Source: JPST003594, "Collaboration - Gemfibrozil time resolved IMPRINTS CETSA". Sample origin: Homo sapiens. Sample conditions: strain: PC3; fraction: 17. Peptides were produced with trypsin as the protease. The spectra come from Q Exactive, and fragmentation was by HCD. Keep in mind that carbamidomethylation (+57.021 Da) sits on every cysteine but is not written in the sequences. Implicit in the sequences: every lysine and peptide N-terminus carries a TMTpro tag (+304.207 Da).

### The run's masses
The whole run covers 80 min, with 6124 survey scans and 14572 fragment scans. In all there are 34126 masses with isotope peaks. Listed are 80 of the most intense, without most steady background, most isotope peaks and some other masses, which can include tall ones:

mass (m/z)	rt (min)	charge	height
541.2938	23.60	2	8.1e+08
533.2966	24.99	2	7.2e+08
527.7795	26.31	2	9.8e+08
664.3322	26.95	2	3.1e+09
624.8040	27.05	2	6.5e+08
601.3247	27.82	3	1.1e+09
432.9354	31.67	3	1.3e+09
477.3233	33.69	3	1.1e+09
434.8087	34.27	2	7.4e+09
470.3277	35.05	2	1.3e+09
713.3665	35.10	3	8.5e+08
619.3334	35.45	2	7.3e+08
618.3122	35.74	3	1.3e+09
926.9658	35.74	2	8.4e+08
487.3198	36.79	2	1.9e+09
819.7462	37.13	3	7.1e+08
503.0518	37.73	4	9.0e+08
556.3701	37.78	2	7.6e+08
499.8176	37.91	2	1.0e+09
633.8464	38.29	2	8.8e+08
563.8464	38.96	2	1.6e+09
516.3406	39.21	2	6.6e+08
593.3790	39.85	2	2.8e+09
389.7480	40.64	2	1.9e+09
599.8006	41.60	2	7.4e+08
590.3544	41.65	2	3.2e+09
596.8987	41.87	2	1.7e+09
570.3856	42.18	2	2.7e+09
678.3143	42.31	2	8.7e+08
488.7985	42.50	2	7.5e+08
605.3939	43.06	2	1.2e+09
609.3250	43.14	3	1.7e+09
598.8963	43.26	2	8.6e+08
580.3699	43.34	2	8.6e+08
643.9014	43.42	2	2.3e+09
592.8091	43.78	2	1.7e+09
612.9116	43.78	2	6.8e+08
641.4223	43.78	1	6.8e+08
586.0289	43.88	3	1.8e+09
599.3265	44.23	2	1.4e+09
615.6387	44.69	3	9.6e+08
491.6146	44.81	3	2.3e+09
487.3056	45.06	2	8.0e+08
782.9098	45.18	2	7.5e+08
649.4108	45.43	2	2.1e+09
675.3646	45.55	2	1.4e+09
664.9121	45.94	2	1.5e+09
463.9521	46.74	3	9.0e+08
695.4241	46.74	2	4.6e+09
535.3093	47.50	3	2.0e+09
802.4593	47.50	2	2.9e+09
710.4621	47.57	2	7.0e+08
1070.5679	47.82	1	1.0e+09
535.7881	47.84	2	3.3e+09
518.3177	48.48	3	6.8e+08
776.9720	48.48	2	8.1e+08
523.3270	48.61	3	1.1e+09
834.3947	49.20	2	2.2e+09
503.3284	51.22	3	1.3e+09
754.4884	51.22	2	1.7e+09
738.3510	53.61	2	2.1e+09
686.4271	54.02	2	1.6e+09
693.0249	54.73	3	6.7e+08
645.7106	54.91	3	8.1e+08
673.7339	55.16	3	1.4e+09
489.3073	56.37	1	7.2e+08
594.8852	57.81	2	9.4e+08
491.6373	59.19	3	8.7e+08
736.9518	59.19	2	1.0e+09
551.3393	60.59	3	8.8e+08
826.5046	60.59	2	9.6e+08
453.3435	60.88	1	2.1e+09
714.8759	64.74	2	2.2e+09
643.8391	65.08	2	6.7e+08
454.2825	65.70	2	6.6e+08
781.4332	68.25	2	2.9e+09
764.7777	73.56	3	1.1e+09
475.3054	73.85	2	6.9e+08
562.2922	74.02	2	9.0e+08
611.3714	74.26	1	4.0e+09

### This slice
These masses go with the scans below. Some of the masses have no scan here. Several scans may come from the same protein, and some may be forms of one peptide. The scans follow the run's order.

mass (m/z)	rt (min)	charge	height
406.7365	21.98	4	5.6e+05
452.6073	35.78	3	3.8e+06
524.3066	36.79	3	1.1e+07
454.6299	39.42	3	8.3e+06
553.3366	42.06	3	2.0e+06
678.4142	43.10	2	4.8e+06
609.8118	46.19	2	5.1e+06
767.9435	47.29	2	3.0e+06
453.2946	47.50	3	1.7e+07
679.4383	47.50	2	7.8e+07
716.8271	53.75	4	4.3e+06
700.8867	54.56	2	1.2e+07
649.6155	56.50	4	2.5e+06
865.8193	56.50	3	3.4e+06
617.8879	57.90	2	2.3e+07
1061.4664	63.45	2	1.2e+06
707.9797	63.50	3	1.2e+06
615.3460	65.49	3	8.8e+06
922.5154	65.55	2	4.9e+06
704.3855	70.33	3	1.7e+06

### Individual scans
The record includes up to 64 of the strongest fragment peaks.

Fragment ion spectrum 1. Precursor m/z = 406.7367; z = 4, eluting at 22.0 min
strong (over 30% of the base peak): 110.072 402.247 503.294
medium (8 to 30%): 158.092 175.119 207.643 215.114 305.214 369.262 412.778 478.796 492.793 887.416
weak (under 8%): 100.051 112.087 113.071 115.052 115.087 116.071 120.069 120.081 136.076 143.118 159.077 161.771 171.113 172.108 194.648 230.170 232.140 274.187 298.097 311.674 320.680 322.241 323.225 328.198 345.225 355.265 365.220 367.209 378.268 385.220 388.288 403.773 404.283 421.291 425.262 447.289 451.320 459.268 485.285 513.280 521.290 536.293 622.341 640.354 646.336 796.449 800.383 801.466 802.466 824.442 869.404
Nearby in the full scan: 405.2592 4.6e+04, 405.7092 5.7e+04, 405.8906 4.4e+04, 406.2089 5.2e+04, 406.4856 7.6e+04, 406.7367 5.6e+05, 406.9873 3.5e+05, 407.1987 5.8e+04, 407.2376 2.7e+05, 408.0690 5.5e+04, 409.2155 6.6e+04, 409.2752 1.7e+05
Leading candidate: KSCHTGLGR - 99%
Protein: Serotransferrin (TF, Q29443, Bos taurus), a common contaminant
Fragment assignments: 110.072 imm. H | 112.087 imm. R-NH3 | 143.118 int(GL-CO) | 158.092 y1-NH3 | 159.077 int(TG) | 171.113 int(GL) | 175.119 y1 | 215.114 y2-NH3 | 232.140 y2 | 298.097 int(CH) | 305.214 whole tag | 311.674 y6-H2O++ | 320.680 y6++ | 328.198 y3-NH3 | 345.225 y3 | 369.262 b1++ | 385.220 y4-NH3 | 402.247 y4 | 403.773 b2-H2O++ | 412.778 b2++ | 485.285 y5-H2O | 492.793 b3++ | 503.294 y5 | 622.341 y6-H2O | 640.354 y6 | 800.383 y7 | 869.404 y8-H2O | 887.416 y8

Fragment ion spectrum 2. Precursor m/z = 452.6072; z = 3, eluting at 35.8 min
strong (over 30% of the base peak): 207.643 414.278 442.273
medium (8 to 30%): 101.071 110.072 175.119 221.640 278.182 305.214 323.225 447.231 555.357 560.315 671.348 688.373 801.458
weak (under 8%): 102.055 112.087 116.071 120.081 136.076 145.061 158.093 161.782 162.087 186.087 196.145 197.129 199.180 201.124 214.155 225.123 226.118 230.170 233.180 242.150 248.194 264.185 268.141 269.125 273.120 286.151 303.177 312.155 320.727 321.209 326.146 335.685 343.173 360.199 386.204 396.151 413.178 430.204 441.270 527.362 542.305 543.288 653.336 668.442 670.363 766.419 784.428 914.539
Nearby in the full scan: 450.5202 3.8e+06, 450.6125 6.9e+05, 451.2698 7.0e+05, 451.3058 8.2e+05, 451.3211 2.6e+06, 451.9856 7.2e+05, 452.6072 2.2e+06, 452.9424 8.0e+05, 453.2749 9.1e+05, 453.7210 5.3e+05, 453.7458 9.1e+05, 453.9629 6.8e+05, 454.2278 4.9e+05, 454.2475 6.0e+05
Leading candidate: HLLQLSGQR - 99%
Protein: TP53-binding protein 1 (TP53BP1, Q12888)
Fragment assignments: 101.071 imm. Q | 110.072 imm. H | 112.087 imm. R-NH3 | 145.061 int(SG) | 158.093 y1-NH3 | 175.119 y1 | 186.087 int(GQ) | 201.124 int(LS) | 214.155 int(LQ-CO) | 221.640 b1++ | 242.150 int(LQ) | 273.120 int(SGQ) | 278.182 b2++ | 286.151 y2-NH3 | 303.177 y2 | 305.214 whole tag | 335.685 y6-H2O++ | 343.173 y3-NH3 | 360.199 y3 | 386.204 int(QLSG) | 414.278 a1 | 430.204 y4-NH3 | 442.273 b1 | 447.231 y4 | 527.362 a2 | 542.305 y5-H2O | 543.288 y5-NH3 | 555.357 b2 | 560.315 y5 | 668.442 b3 | 670.363 y6-H2O | 671.348 y6-NH3 | 688.373 y6 | 784.428 y7-NH3 | 801.458 y7 | 914.539 y8

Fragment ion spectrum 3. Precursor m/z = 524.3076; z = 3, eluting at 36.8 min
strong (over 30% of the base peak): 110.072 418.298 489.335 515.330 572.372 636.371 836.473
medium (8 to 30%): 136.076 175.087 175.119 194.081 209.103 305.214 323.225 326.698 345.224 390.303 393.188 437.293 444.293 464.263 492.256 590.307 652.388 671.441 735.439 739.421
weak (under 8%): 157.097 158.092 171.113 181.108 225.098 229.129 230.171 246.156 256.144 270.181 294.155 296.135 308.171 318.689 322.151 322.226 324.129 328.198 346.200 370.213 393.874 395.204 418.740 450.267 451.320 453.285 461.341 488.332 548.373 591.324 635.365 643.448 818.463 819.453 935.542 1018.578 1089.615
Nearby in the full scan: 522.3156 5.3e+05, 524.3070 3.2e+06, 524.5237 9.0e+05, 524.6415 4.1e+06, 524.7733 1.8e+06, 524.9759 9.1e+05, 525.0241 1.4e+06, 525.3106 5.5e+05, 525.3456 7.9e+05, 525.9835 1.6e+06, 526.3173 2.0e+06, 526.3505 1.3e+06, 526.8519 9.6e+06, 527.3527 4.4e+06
Leading candidate: LAM(ox)VPSHAVVAR - 99%
Protein: Serotransferrin (TF, Q29443, Bos taurus), a common contaminant
Fragment assignments: 110.072 imm. H | 158.092 y1-NH3 | 171.113 int(AV) | 175.119 y1 | 181.108 int(HA-CO) | 209.103 int(HA) | 225.098 int(SH) | 229.129 y2-NH3 | 246.156 y2 | 270.181 int(AVV) | 296.135 int(SHA) | 305.214 whole tag | 308.171 int(HAV) | 322.151 int(PSH) | 326.698 y6++ | 328.198 y3-NH3 | 345.224 y3 | 370.213 y7++ | 390.303 a1 | 393.188 int(PSHA) | 395.204 int(SHAV) | 418.298 b1 | 418.740 y8++ | 444.293 y4 | 461.341 a2 | 489.335 b2 | 492.256 int(PSHAV) | 515.330 y5 | 572.372 b3-CH4SO | 591.324 int(PSHAVV) | 635.365 y6-NH3 | 636.371 b3 | 652.388 y6 | 671.441 b4-CH4SO | 735.439 b4 | 739.421 y7 | 818.463 y8-H2O | 819.453 y8-NH3 | 836.473 y8 | 935.542 y9 | 1018.578 y10-CH4SO | 1089.615 y11-CH4SO

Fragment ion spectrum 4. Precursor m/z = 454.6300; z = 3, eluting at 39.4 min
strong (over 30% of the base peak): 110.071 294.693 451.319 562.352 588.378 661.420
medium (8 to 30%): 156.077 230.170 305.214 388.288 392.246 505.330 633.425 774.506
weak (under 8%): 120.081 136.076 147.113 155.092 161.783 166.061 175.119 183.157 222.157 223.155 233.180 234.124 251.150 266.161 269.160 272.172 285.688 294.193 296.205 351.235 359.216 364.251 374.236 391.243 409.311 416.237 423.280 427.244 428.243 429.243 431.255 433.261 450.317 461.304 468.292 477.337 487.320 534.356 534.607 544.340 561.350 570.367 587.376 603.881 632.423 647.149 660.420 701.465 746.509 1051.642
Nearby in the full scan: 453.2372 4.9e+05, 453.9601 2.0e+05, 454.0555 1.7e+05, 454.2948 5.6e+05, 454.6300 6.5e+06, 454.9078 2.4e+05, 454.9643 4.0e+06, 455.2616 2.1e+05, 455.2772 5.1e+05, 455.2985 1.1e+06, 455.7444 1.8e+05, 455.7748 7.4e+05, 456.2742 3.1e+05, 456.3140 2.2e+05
Leading candidate: SLGVIHK - 99%
Protein: 26S proteasome non-ATPase regulatory subunit 1 (PSMD1, Q99460)
Fragment assignments: 110.071 imm. H | 223.155 int(IH-CO) | 251.150 int(IH) | 294.693 y2++ | 305.214 whole tag | 351.235 y3++ | 364.251 a1 | 392.246 b1 | 451.319 y1 | 477.337 a2 | 487.320 b2-H2O | 505.330 b2 | 534.356 a3 | 544.340 b3-H2O | 562.352 b3 | 570.367 y2-H2O | 588.378 y2 | 633.425 a4 | 661.420 b4 | 701.465 y3 | 746.509 a5 | 774.506 b5

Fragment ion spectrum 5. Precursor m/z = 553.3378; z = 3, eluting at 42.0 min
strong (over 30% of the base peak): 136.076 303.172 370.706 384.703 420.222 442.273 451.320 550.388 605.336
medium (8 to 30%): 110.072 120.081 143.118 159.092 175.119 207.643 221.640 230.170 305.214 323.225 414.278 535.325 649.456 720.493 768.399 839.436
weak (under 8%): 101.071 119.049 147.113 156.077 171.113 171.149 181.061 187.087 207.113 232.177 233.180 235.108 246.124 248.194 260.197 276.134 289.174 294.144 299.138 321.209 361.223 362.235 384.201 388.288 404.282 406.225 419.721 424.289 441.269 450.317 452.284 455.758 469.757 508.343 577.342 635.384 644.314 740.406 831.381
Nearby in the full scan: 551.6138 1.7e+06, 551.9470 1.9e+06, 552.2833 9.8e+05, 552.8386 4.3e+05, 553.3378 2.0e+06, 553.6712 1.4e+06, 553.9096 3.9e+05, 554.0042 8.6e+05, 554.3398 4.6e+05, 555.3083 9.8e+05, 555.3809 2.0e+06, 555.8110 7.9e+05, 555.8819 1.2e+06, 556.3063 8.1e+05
Leading candidate: HYYAVAVVK - 99%
Protein: Serotransferrin (TF, Q29443, Bos taurus), a common contaminant
Fragment assignments: 110.072 imm. H | 136.076 imm. Y | 143.118 int(AV-CO) | 171.113 int(AV) | 207.113 int(YA-CO) | 221.640 b1++ | 235.108 int(YA) | 303.172 b2++ | 305.214 whole tag | 384.703 b3++ | 414.278 a1 | 420.222 b4++ | 442.273 b1 | 451.320 y1 | 469.757 b5++ | 550.388 y2 | 577.342 a2 | 605.336 b2 | 649.456 y3 | 720.493 y4 | 740.406 a3 | 768.399 b3 | 839.436 b4

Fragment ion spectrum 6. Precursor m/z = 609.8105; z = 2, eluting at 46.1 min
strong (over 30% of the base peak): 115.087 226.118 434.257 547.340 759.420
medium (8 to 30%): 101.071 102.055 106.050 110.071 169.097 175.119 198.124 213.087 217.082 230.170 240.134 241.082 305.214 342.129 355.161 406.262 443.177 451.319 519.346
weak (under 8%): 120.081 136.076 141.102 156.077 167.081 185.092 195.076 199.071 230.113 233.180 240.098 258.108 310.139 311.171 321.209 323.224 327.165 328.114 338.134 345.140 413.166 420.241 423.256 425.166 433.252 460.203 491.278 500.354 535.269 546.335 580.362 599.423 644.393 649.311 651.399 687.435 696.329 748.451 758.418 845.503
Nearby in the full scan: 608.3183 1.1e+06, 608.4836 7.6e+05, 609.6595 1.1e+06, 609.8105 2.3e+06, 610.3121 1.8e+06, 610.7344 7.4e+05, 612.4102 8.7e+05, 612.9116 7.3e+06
Leading candidate: ELPDPQES - 95%
Protein: Serotransferrin (TF, Q29443, Bos taurus), a common contaminant
Fragment assignments: 101.071 imm. Q | 102.055 imm. E | 106.050 y1 | 185.092 int(PD-CO) | 198.124 int(PQ-CO) | 213.087 int(PD) | 217.082 y2-H2O | 226.118 int(PQ) | 230.113 int(QE-CO) | 240.098 int(QE-H2O) | 258.108 int(QE) | 305.214 whole tag | 310.139 int(PDP) | 345.140 y3-H2O | 355.161 int(PQE) | 406.262 a1 | 434.257 b1 | 443.177 y4-NH3 | 460.203 y4 | 519.346 a2 | 547.340 b2 | 644.393 b3 | 759.420 b4

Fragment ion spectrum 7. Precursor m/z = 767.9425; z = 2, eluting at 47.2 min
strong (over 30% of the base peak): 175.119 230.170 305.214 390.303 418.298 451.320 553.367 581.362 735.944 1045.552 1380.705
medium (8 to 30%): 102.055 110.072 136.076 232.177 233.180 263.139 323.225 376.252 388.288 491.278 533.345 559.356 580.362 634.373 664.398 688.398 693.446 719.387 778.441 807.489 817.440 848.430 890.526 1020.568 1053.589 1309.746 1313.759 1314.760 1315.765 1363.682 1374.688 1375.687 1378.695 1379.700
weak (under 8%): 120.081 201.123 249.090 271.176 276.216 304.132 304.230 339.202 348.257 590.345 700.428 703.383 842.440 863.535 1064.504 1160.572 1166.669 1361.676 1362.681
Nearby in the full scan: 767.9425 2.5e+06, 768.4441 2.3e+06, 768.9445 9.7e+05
Leading candidate: IYM(ox)NLEK - 99%
Protein: 26S proteasome non-ATPase regulatory subunit 1 (PSMD1, Q99460)
Fragment assignments: 102.055 imm. E | 136.076 imm. Y | 305.214 whole tag | 390.303 a1 | 418.298 b1 | 451.320 y1 | 553.367 a2 | 580.362 y2 | 581.362 b2 | 664.398 b3-CH4SO | 693.446 y3 | 735.944 p-CH4SO++ | 778.441 b4-CH4SO | 807.489 y4 | 842.440 b4 | 890.526 y5-CH4SO | 1020.568 b6-CH4SO | 1053.589 y6-CH4SO

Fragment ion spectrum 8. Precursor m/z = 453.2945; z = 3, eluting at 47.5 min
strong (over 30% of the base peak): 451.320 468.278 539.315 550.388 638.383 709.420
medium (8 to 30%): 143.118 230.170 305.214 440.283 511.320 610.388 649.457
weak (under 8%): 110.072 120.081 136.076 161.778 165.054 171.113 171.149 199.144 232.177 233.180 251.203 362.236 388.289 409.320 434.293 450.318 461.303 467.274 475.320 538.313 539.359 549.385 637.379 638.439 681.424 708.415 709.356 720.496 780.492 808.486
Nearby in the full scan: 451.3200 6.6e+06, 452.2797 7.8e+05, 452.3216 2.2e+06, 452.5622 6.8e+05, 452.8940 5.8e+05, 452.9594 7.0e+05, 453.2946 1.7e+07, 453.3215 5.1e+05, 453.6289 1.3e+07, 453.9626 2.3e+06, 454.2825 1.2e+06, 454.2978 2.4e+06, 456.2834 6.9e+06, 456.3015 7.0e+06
Compared with scan 5, this peptide measures about 300.13 Da lighter. Shared peaks include scan 5's y1, y2, y3 and y4. Moved by the same mass: scan 5's b3 to 468.278 (b1 here), b4 to 539.315 (b2 here).
Leading candidate: YAVAVVK - 99%
Protein: Serotransferrin (TF, Q29443, Bos taurus) (or a close relative), a common contaminant
Fragment assignments: 136.076 imm. Y | 143.118 int(AV-CO) | 171.113 int(AV) | 171.149 int(VV-CO) | 199.144 int(VV) | 305.214 whole tag | 434.293 y1-NH3 | 440.283 a1 | 451.320 y1 | 468.278 b1 | 511.320 a2 | 539.315 b2 | 550.388 y2 | 610.388 a3 | 638.383 b3 | 649.457 y3 | 681.424 a4 | 709.420 b4 | 720.496 y4 | 780.492 a5 | 808.486 b5

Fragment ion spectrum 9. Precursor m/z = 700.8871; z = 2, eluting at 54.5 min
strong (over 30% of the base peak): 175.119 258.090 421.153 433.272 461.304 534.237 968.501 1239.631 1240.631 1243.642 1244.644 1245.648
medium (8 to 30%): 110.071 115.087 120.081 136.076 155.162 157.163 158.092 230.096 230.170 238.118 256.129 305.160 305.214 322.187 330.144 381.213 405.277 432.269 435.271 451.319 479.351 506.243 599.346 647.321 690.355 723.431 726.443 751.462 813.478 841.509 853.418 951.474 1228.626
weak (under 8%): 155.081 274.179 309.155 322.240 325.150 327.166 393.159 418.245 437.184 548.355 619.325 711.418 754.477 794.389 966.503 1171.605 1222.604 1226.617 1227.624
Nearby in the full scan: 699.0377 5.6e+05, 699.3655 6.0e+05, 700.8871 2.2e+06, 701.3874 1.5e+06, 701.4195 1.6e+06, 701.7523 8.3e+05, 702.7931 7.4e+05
Leading candidate: QPCYILFR - 99%
Protein: Twinfilin-1 (TWF1, Q12792)
Fragment assignments: 120.081 imm. F | 136.076 imm. Y | 158.092 y1-NH3 | 175.119 y1 | 305.160 y2-NH3 | 305.214 whole tag | 322.187 y2 | 405.277 a1 | 418.245 y3-NH3 | 421.153 int(PCY) | 433.272 b1 | 435.271 y3 | 437.184 int(CYI) | 534.237 int(PCYI) | 548.355 y4 | 647.321 int(PCYIL) | 690.355 b3 | 711.418 y5 | 794.389 int(PCYILF) | 853.418 b4 | 951.474 y7-NH3 | 966.503 b5 | 968.501 y7

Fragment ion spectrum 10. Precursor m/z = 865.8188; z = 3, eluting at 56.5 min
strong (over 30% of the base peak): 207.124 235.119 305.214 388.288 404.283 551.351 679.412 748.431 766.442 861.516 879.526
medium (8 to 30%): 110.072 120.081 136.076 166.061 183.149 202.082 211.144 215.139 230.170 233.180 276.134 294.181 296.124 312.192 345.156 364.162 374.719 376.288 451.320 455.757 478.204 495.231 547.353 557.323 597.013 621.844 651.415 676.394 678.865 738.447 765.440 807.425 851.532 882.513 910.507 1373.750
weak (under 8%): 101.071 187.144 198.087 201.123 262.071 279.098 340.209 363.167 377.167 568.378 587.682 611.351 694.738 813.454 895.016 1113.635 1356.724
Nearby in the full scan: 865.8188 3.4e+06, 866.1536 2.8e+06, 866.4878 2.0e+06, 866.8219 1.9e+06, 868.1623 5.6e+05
Leading candidate: VFQSLPHENKPLTLSNY - 99%
Protein: Cystatin-B (CSTB, P04080)
Fragment assignments: 101.071 imm. Q | 110.072 imm. H | 120.081 imm. F | 136.076 imm. Y | 183.149 int(LP-CO) | 187.144 int(LT-CO) | 201.123 int(SL) | 202.082 int(SN) | 207.124 int(PH-CO) | 211.144 int(LP) | 215.139 int(LT) | 235.119 int(PH) | 276.134 int(FQ) | 279.098 y2-NH3 | 294.181 int(PLT-H2O) | 296.124 y2 | 305.214 whole tag | 312.192 int(PLT) | 345.156 int(FQS-H2O) | 363.167 int(FQS) | 364.162 int(PHE) | 376.288 a1 | 404.283 b1 | 478.204 int(PHEN) | 547.353 int(NK) | 551.351 b2 | 557.323 b7++ | 621.844 b8++ | 651.415 a3 | 676.394 int(ENK) | 678.865 b9++ | 679.412 b3 | 738.447 a4 | 748.431 b4-H2O | 766.442 b4 | 807.425 y7 | 813.454 int(HENK) | 851.532 a5 | 861.516 b5-H2O | 879.526 b5 | 895.016 b10++ | 910.507 int(PHENK) | 1113.635 b7 | 1356.724 b9

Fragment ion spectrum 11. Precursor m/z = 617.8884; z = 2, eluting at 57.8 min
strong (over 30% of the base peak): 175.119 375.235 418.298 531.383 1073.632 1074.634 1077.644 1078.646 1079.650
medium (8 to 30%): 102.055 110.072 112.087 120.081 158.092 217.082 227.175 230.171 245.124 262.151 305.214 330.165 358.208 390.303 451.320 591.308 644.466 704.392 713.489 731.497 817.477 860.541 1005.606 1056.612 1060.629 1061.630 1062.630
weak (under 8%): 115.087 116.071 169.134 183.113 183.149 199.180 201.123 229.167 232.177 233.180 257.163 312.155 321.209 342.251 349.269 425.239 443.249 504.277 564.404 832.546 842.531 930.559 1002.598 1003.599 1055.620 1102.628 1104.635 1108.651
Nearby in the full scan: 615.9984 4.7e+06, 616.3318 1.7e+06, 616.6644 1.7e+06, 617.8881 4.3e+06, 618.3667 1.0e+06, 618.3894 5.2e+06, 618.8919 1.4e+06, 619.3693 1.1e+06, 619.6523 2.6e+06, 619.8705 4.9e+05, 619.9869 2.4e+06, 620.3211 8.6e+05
Leading candidate: ILLSELSR - 99%
Protein: Eukaryotic translation initiation factor 2 subunit 1 (EIF2S1, P05198)
Fragment assignments: 102.055 imm. E | 112.087 imm. R-NH3 | 158.092 y1-NH3 | 175.119 y1 | 245.124 y2-NH3 | 262.151 y2 | 305.214 whole tag | 312.155 int(LSE-H2O) | 330.165 int(LSE) | 358.208 y3-NH3 | 375.235 y3 | 390.303 a1 | 418.298 b1 | 443.249 int(LLSE) | 504.277 y4 | 531.383 b2 | 591.308 y5 | 644.466 b3 | 704.392 y6 | 713.489 b4-H2O | 731.497 b4 | 817.477 y7 | 832.546 a5 | 842.531 b5-H2O | 860.541 b5

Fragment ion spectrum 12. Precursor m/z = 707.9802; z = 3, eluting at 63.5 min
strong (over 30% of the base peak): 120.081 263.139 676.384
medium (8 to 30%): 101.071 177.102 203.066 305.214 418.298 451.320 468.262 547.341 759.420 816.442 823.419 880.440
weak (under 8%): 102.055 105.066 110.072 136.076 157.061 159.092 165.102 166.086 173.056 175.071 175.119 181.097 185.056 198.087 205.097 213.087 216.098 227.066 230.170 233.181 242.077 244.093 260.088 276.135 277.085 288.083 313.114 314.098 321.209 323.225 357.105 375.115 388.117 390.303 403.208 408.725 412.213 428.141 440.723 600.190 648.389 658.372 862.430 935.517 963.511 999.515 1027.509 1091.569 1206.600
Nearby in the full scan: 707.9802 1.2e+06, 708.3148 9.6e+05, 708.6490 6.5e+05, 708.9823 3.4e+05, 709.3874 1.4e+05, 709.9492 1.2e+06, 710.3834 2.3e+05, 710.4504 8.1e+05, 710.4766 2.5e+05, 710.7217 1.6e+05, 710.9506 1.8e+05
Leading candidate: LEEM(ox)GFQDSDGDSQPF - 99%
Protein: Septin-8 (SEPTIN8, Q92599)
Fragment assignments: 101.071 imm. Q | 102.055 imm. E | 120.081 imm. F | 166.086 y1 | 173.056 int(DG) | 175.071 int(DS-CO) | 177.102 int(GF-CO) | 185.056 int(DS-H2O) | 198.087 int(SQ-H2O) | 203.066 int(DS) | 205.097 int(GF) | 216.098 int(SQ) | 242.077 int(SDG-H2O) | 244.093 int(QD) | 260.088 int(SDG) | 263.139 y2 | 276.135 int(FQ) | 277.085 int(EM(ox)) | 288.083 int(DGD) | 305.214 whole tag | 375.115 int(DSDG) | 390.303 a1 | 418.298 b1 | 547.341 b2 | 648.389 a3 | 658.372 b3-H2O | 676.384 b3 | 759.420 b4-CH4SO | 816.442 b5-CH4SO | 823.419 b4 | 862.430 b5-H2O | 880.440 b5 | 963.511 b6-CH4SO | 999.515 a6 | 1027.509 b6 | 1091.569 b7-CH4SO | 1206.600 b8-CH4SO

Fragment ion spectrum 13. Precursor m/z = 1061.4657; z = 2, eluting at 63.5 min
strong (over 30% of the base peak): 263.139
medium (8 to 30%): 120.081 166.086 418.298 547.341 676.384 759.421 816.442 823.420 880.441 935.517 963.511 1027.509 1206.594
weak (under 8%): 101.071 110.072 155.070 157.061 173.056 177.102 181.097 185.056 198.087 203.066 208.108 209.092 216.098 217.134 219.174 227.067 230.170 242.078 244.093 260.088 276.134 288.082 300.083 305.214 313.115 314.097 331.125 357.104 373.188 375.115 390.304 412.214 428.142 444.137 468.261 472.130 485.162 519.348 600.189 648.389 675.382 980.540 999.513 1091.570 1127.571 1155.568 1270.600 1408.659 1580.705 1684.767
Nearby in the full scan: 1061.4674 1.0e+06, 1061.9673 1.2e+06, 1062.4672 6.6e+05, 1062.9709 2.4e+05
The same neutral mass as scan 12, in a different charge state and at about the same time. Shared peaks include that scan's b1, b2, b3, b4, b5, b6, y1 and y2.
Leading candidate: LEEM(ox)GFQDSDGDSQPF - 99%
Protein: Septin-8 (SEPTIN8, Q92599)
Fragment assignments: 101.071 imm. Q | 120.081 imm. F | 166.086 y1 | 173.056 int(DG) | 185.056 int(DS-H2O) | 198.087 int(SQ-H2O) | 203.066 int(DS) | 216.098 int(SQ) | 242.078 int(SDG-H2O) | 244.093 int(QD) | 260.088 int(SDG) | 263.139 y2 | 276.134 int(FQ) | 288.082 int(DGD) | 305.214 whole tag | 313.115 int(QDS-H2O) | 331.125 int(QDS) | 373.188 y3-H2O | 375.115 int(DSDG) | 390.304 a1 | 418.298 b1 | 519.348 a2 | 547.341 b2 | 648.389 a3 | 676.384 b3 | 759.421 b4-CH4SO | 816.442 b5-CH4SO | 823.420 b4 | 880.441 b5 | 963.511 b6-CH4SO | 999.513 a6 | 1027.509 b6 | 1091.570 b7-CH4SO | 1127.571 a7 | 1155.568 b7 | 1206.594 b8-CH4SO | 1270.600 b8 | 1408.659 b10-CH4SO | 1580.705 b12-CH4SO

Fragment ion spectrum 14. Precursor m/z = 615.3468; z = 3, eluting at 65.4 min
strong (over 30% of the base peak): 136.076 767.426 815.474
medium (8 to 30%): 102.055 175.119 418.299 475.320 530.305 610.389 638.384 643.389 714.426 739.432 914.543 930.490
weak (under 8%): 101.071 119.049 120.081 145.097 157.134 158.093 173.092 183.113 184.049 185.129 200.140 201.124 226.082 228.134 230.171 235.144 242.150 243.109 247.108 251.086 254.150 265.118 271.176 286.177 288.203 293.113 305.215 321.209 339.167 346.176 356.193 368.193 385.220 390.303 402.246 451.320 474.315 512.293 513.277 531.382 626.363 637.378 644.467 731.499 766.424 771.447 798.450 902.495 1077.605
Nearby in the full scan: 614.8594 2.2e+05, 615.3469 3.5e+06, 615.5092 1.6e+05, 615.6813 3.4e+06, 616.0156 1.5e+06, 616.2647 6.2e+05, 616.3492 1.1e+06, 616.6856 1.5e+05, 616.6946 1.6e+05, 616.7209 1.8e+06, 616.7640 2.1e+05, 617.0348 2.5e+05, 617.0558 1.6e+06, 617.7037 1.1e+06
Leading candidate: LGYEYVTALQNLR - 99%
Protein: Serotransferrin (TF, Q29443, Bos taurus), a common contaminant
Fragment assignments: 101.071 imm. Q | 102.055 imm. E | 136.076 imm. Y | 145.097 int(TA-CO) | 157.134 int(AL-CO) | 158.093 y1-NH3 | 173.092 int(TA) | 175.119 y1 | 183.113 int(VT-H2O) | 185.129 int(AL) | 200.140 int(NL-CO) | 201.124 int(VT) | 228.134 int(NL) | 242.150 int(LQ) | 243.109 int(QN) | 265.118 int(YE-CO) | 271.176 y2-NH3 | 286.177 int(TAL) | 288.203 y2 | 293.113 int(YE) | 305.215 whole tag | 356.193 int(LQN) | 385.220 y3-NH3 | 390.303 a1 | 402.246 y3 | 418.299 b1 | 475.320 b2 | 512.293 y4-H2O | 513.277 y4-NH3 | 530.305 y4 | 610.389 a3 | 626.363 y5-NH3 | 638.384 b3 | 643.389 y5 | 714.426 y6 | 739.432 a4 | 767.426 b4 | 798.450 y7-NH3 | 815.474 y7 | 902.495 a5 | 914.543 y8 | 930.490 b5 | 1077.605 y9

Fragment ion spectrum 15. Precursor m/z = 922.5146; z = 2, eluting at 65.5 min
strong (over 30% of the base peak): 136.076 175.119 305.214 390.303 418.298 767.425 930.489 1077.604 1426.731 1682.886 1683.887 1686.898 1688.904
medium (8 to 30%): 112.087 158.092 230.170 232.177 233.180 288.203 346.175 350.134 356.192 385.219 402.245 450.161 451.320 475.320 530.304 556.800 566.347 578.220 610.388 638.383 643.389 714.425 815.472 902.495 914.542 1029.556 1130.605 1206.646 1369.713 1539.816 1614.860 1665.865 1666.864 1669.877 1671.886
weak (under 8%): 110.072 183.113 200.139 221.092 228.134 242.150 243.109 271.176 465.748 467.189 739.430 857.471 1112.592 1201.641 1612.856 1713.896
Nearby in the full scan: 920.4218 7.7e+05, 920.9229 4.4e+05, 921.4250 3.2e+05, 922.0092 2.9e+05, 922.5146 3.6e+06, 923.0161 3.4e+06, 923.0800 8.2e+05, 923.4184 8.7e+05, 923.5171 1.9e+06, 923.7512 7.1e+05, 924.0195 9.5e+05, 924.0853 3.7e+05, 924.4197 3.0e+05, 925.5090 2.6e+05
Same neutral mass as scan 14, at another charge and at about the same time. The peaks in common include scan 14's y2, y3, y4, y5, y6, y7, y8 and y9.
Leading candidate: LGYEYVTALQNLR - 99%
Protein: Serotransferrin (TF, Q29443, Bos taurus), a common contaminant
Fragment assignments: 112.087 imm. R-NH3 | 136.076 imm. Y | 158.092 y1-NH3 | 175.119 y1 | 200.139 int(NL-CO) | 221.092 int(GY) | 228.134 int(NL) | 242.150 int(LQ) | 243.109 int(QN) | 271.176 y2-NH3 | 288.203 y2 | 305.214 whole tag | 350.134 int(GYE) | 356.192 int(LQN) | 385.219 y3-NH3 | 390.303 a1 | 402.245 y3 | 418.298 b1 | 475.320 b2 | 530.304 y4 | 610.388 a3 | 638.383 b3 | 643.389 y5 | 714.425 y6 | 739.430 a4 | 767.425 b4 | 815.472 y7 | 902.495 a5 | 914.542 y8 | 930.489 b5 | 1029.556 b6 | 1077.604 y9 | 1112.592 b7-H2O | 1130.605 b7 | 1201.641 b8 | 1206.646 y10 | 1369.713 y11 | 1426.731 y12

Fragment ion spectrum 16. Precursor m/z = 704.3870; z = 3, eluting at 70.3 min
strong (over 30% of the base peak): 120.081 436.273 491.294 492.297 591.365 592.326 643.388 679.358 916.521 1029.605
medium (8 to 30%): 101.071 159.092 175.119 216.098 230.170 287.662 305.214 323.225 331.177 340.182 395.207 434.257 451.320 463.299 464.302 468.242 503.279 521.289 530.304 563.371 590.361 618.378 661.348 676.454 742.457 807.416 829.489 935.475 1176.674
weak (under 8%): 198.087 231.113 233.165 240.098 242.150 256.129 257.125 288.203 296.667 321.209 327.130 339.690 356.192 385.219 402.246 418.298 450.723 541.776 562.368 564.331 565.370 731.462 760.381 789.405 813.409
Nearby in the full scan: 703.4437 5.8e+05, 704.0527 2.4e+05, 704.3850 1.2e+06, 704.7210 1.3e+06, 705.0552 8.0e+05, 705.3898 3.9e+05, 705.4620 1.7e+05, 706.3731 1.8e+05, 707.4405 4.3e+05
Leading candidate: ESASQQFLSSVIQNLR - 99%
Protein: 26S proteasome non-ATPase regulatory subunit 1 (PSMD1, Q99460)
Fragment assignments: 101.071 imm. Q | 120.081 imm. F | 175.119 y1 | 198.087 int(SQ-H2O) | 216.098 int(SQ) | 242.150 int(IQ) | 257.125 int(QQ) | 288.203 y2 | 305.214 whole tag | 356.192 int(IQN) | 385.219 y3-NH3 | 402.246 y3 | 434.257 b1 | 503.279 b2-H2O | 521.289 b2 | 530.304 y4 | 564.331 a3 | 592.326 b3 | 643.388 y5 | 661.348 b4-H2O | 679.358 b4 | 742.457 y6 | 789.405 b5-H2O | 807.416 b5 | 829.489 y7 | 916.521 y8 | 935.475 b6 | 1029.605 y9 | 1176.674 y10

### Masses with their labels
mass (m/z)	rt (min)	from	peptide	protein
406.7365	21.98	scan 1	KSCHTGLGR	TF of Bos taurus, a contaminant
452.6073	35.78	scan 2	HLLQLSGQR	TP53BP1
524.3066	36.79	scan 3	LAM(ox)VPSHAVVAR	TF of Bos taurus, a contaminant
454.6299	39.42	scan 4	SLGVIHK	PSMD1
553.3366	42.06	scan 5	HYYAVAVVK	TF of Bos taurus, a contaminant
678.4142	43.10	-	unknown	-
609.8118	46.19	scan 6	ELPDPQES	TF of Bos taurus, a contaminant
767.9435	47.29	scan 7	IYM(ox)NLEK	PSMD1
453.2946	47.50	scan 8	YAVAVVK	TF of Bos taurus (or a close relative), a contaminant
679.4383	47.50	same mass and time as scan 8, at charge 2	YAVAVVK	TF of Bos taurus (or a close relative), a contaminant
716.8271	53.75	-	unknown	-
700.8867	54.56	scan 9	QPCYILFR	TWF1
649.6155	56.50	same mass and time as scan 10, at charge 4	VFQSLPHENKPLTLSNY	CSTB
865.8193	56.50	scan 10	VFQSLPHENKPLTLSNY	CSTB
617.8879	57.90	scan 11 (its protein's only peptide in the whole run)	ILLSELSR	EIF2S1 (rests on one peptide)
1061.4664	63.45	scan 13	LEEM(ox)GFQDSDGDSQPF	SEPTIN8
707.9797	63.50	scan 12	LEEM(ox)GFQDSDGDSQPF	SEPTIN8
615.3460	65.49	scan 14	LGYEYVTALQNLR	TF of Bos taurus, a contaminant
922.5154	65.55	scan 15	LGYEYVTALQNLR	TF of Bos taurus, a contaminant
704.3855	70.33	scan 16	ESASQQFLSSVIQNLR	PSMD1

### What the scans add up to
- Scans 1, 3, 5, 6, 8, 14 and 15: 6 peptides of Serotransferrin (TF, Q29443, Bos taurus), a common contaminant. These scans cover residues 112-120, 134-142, 156-163, 266-277 and 338-350 of its 704 residues. 1 of the peptides could also come from a close relative.
- Scans 4, 7 and 16: 3 peptides of 26S proteasome non-ATPase regulatory subunit 1 (PSMD1, Q99460). These scans cover residues 204-210, 254-269 and 407-413 of its 953 residues.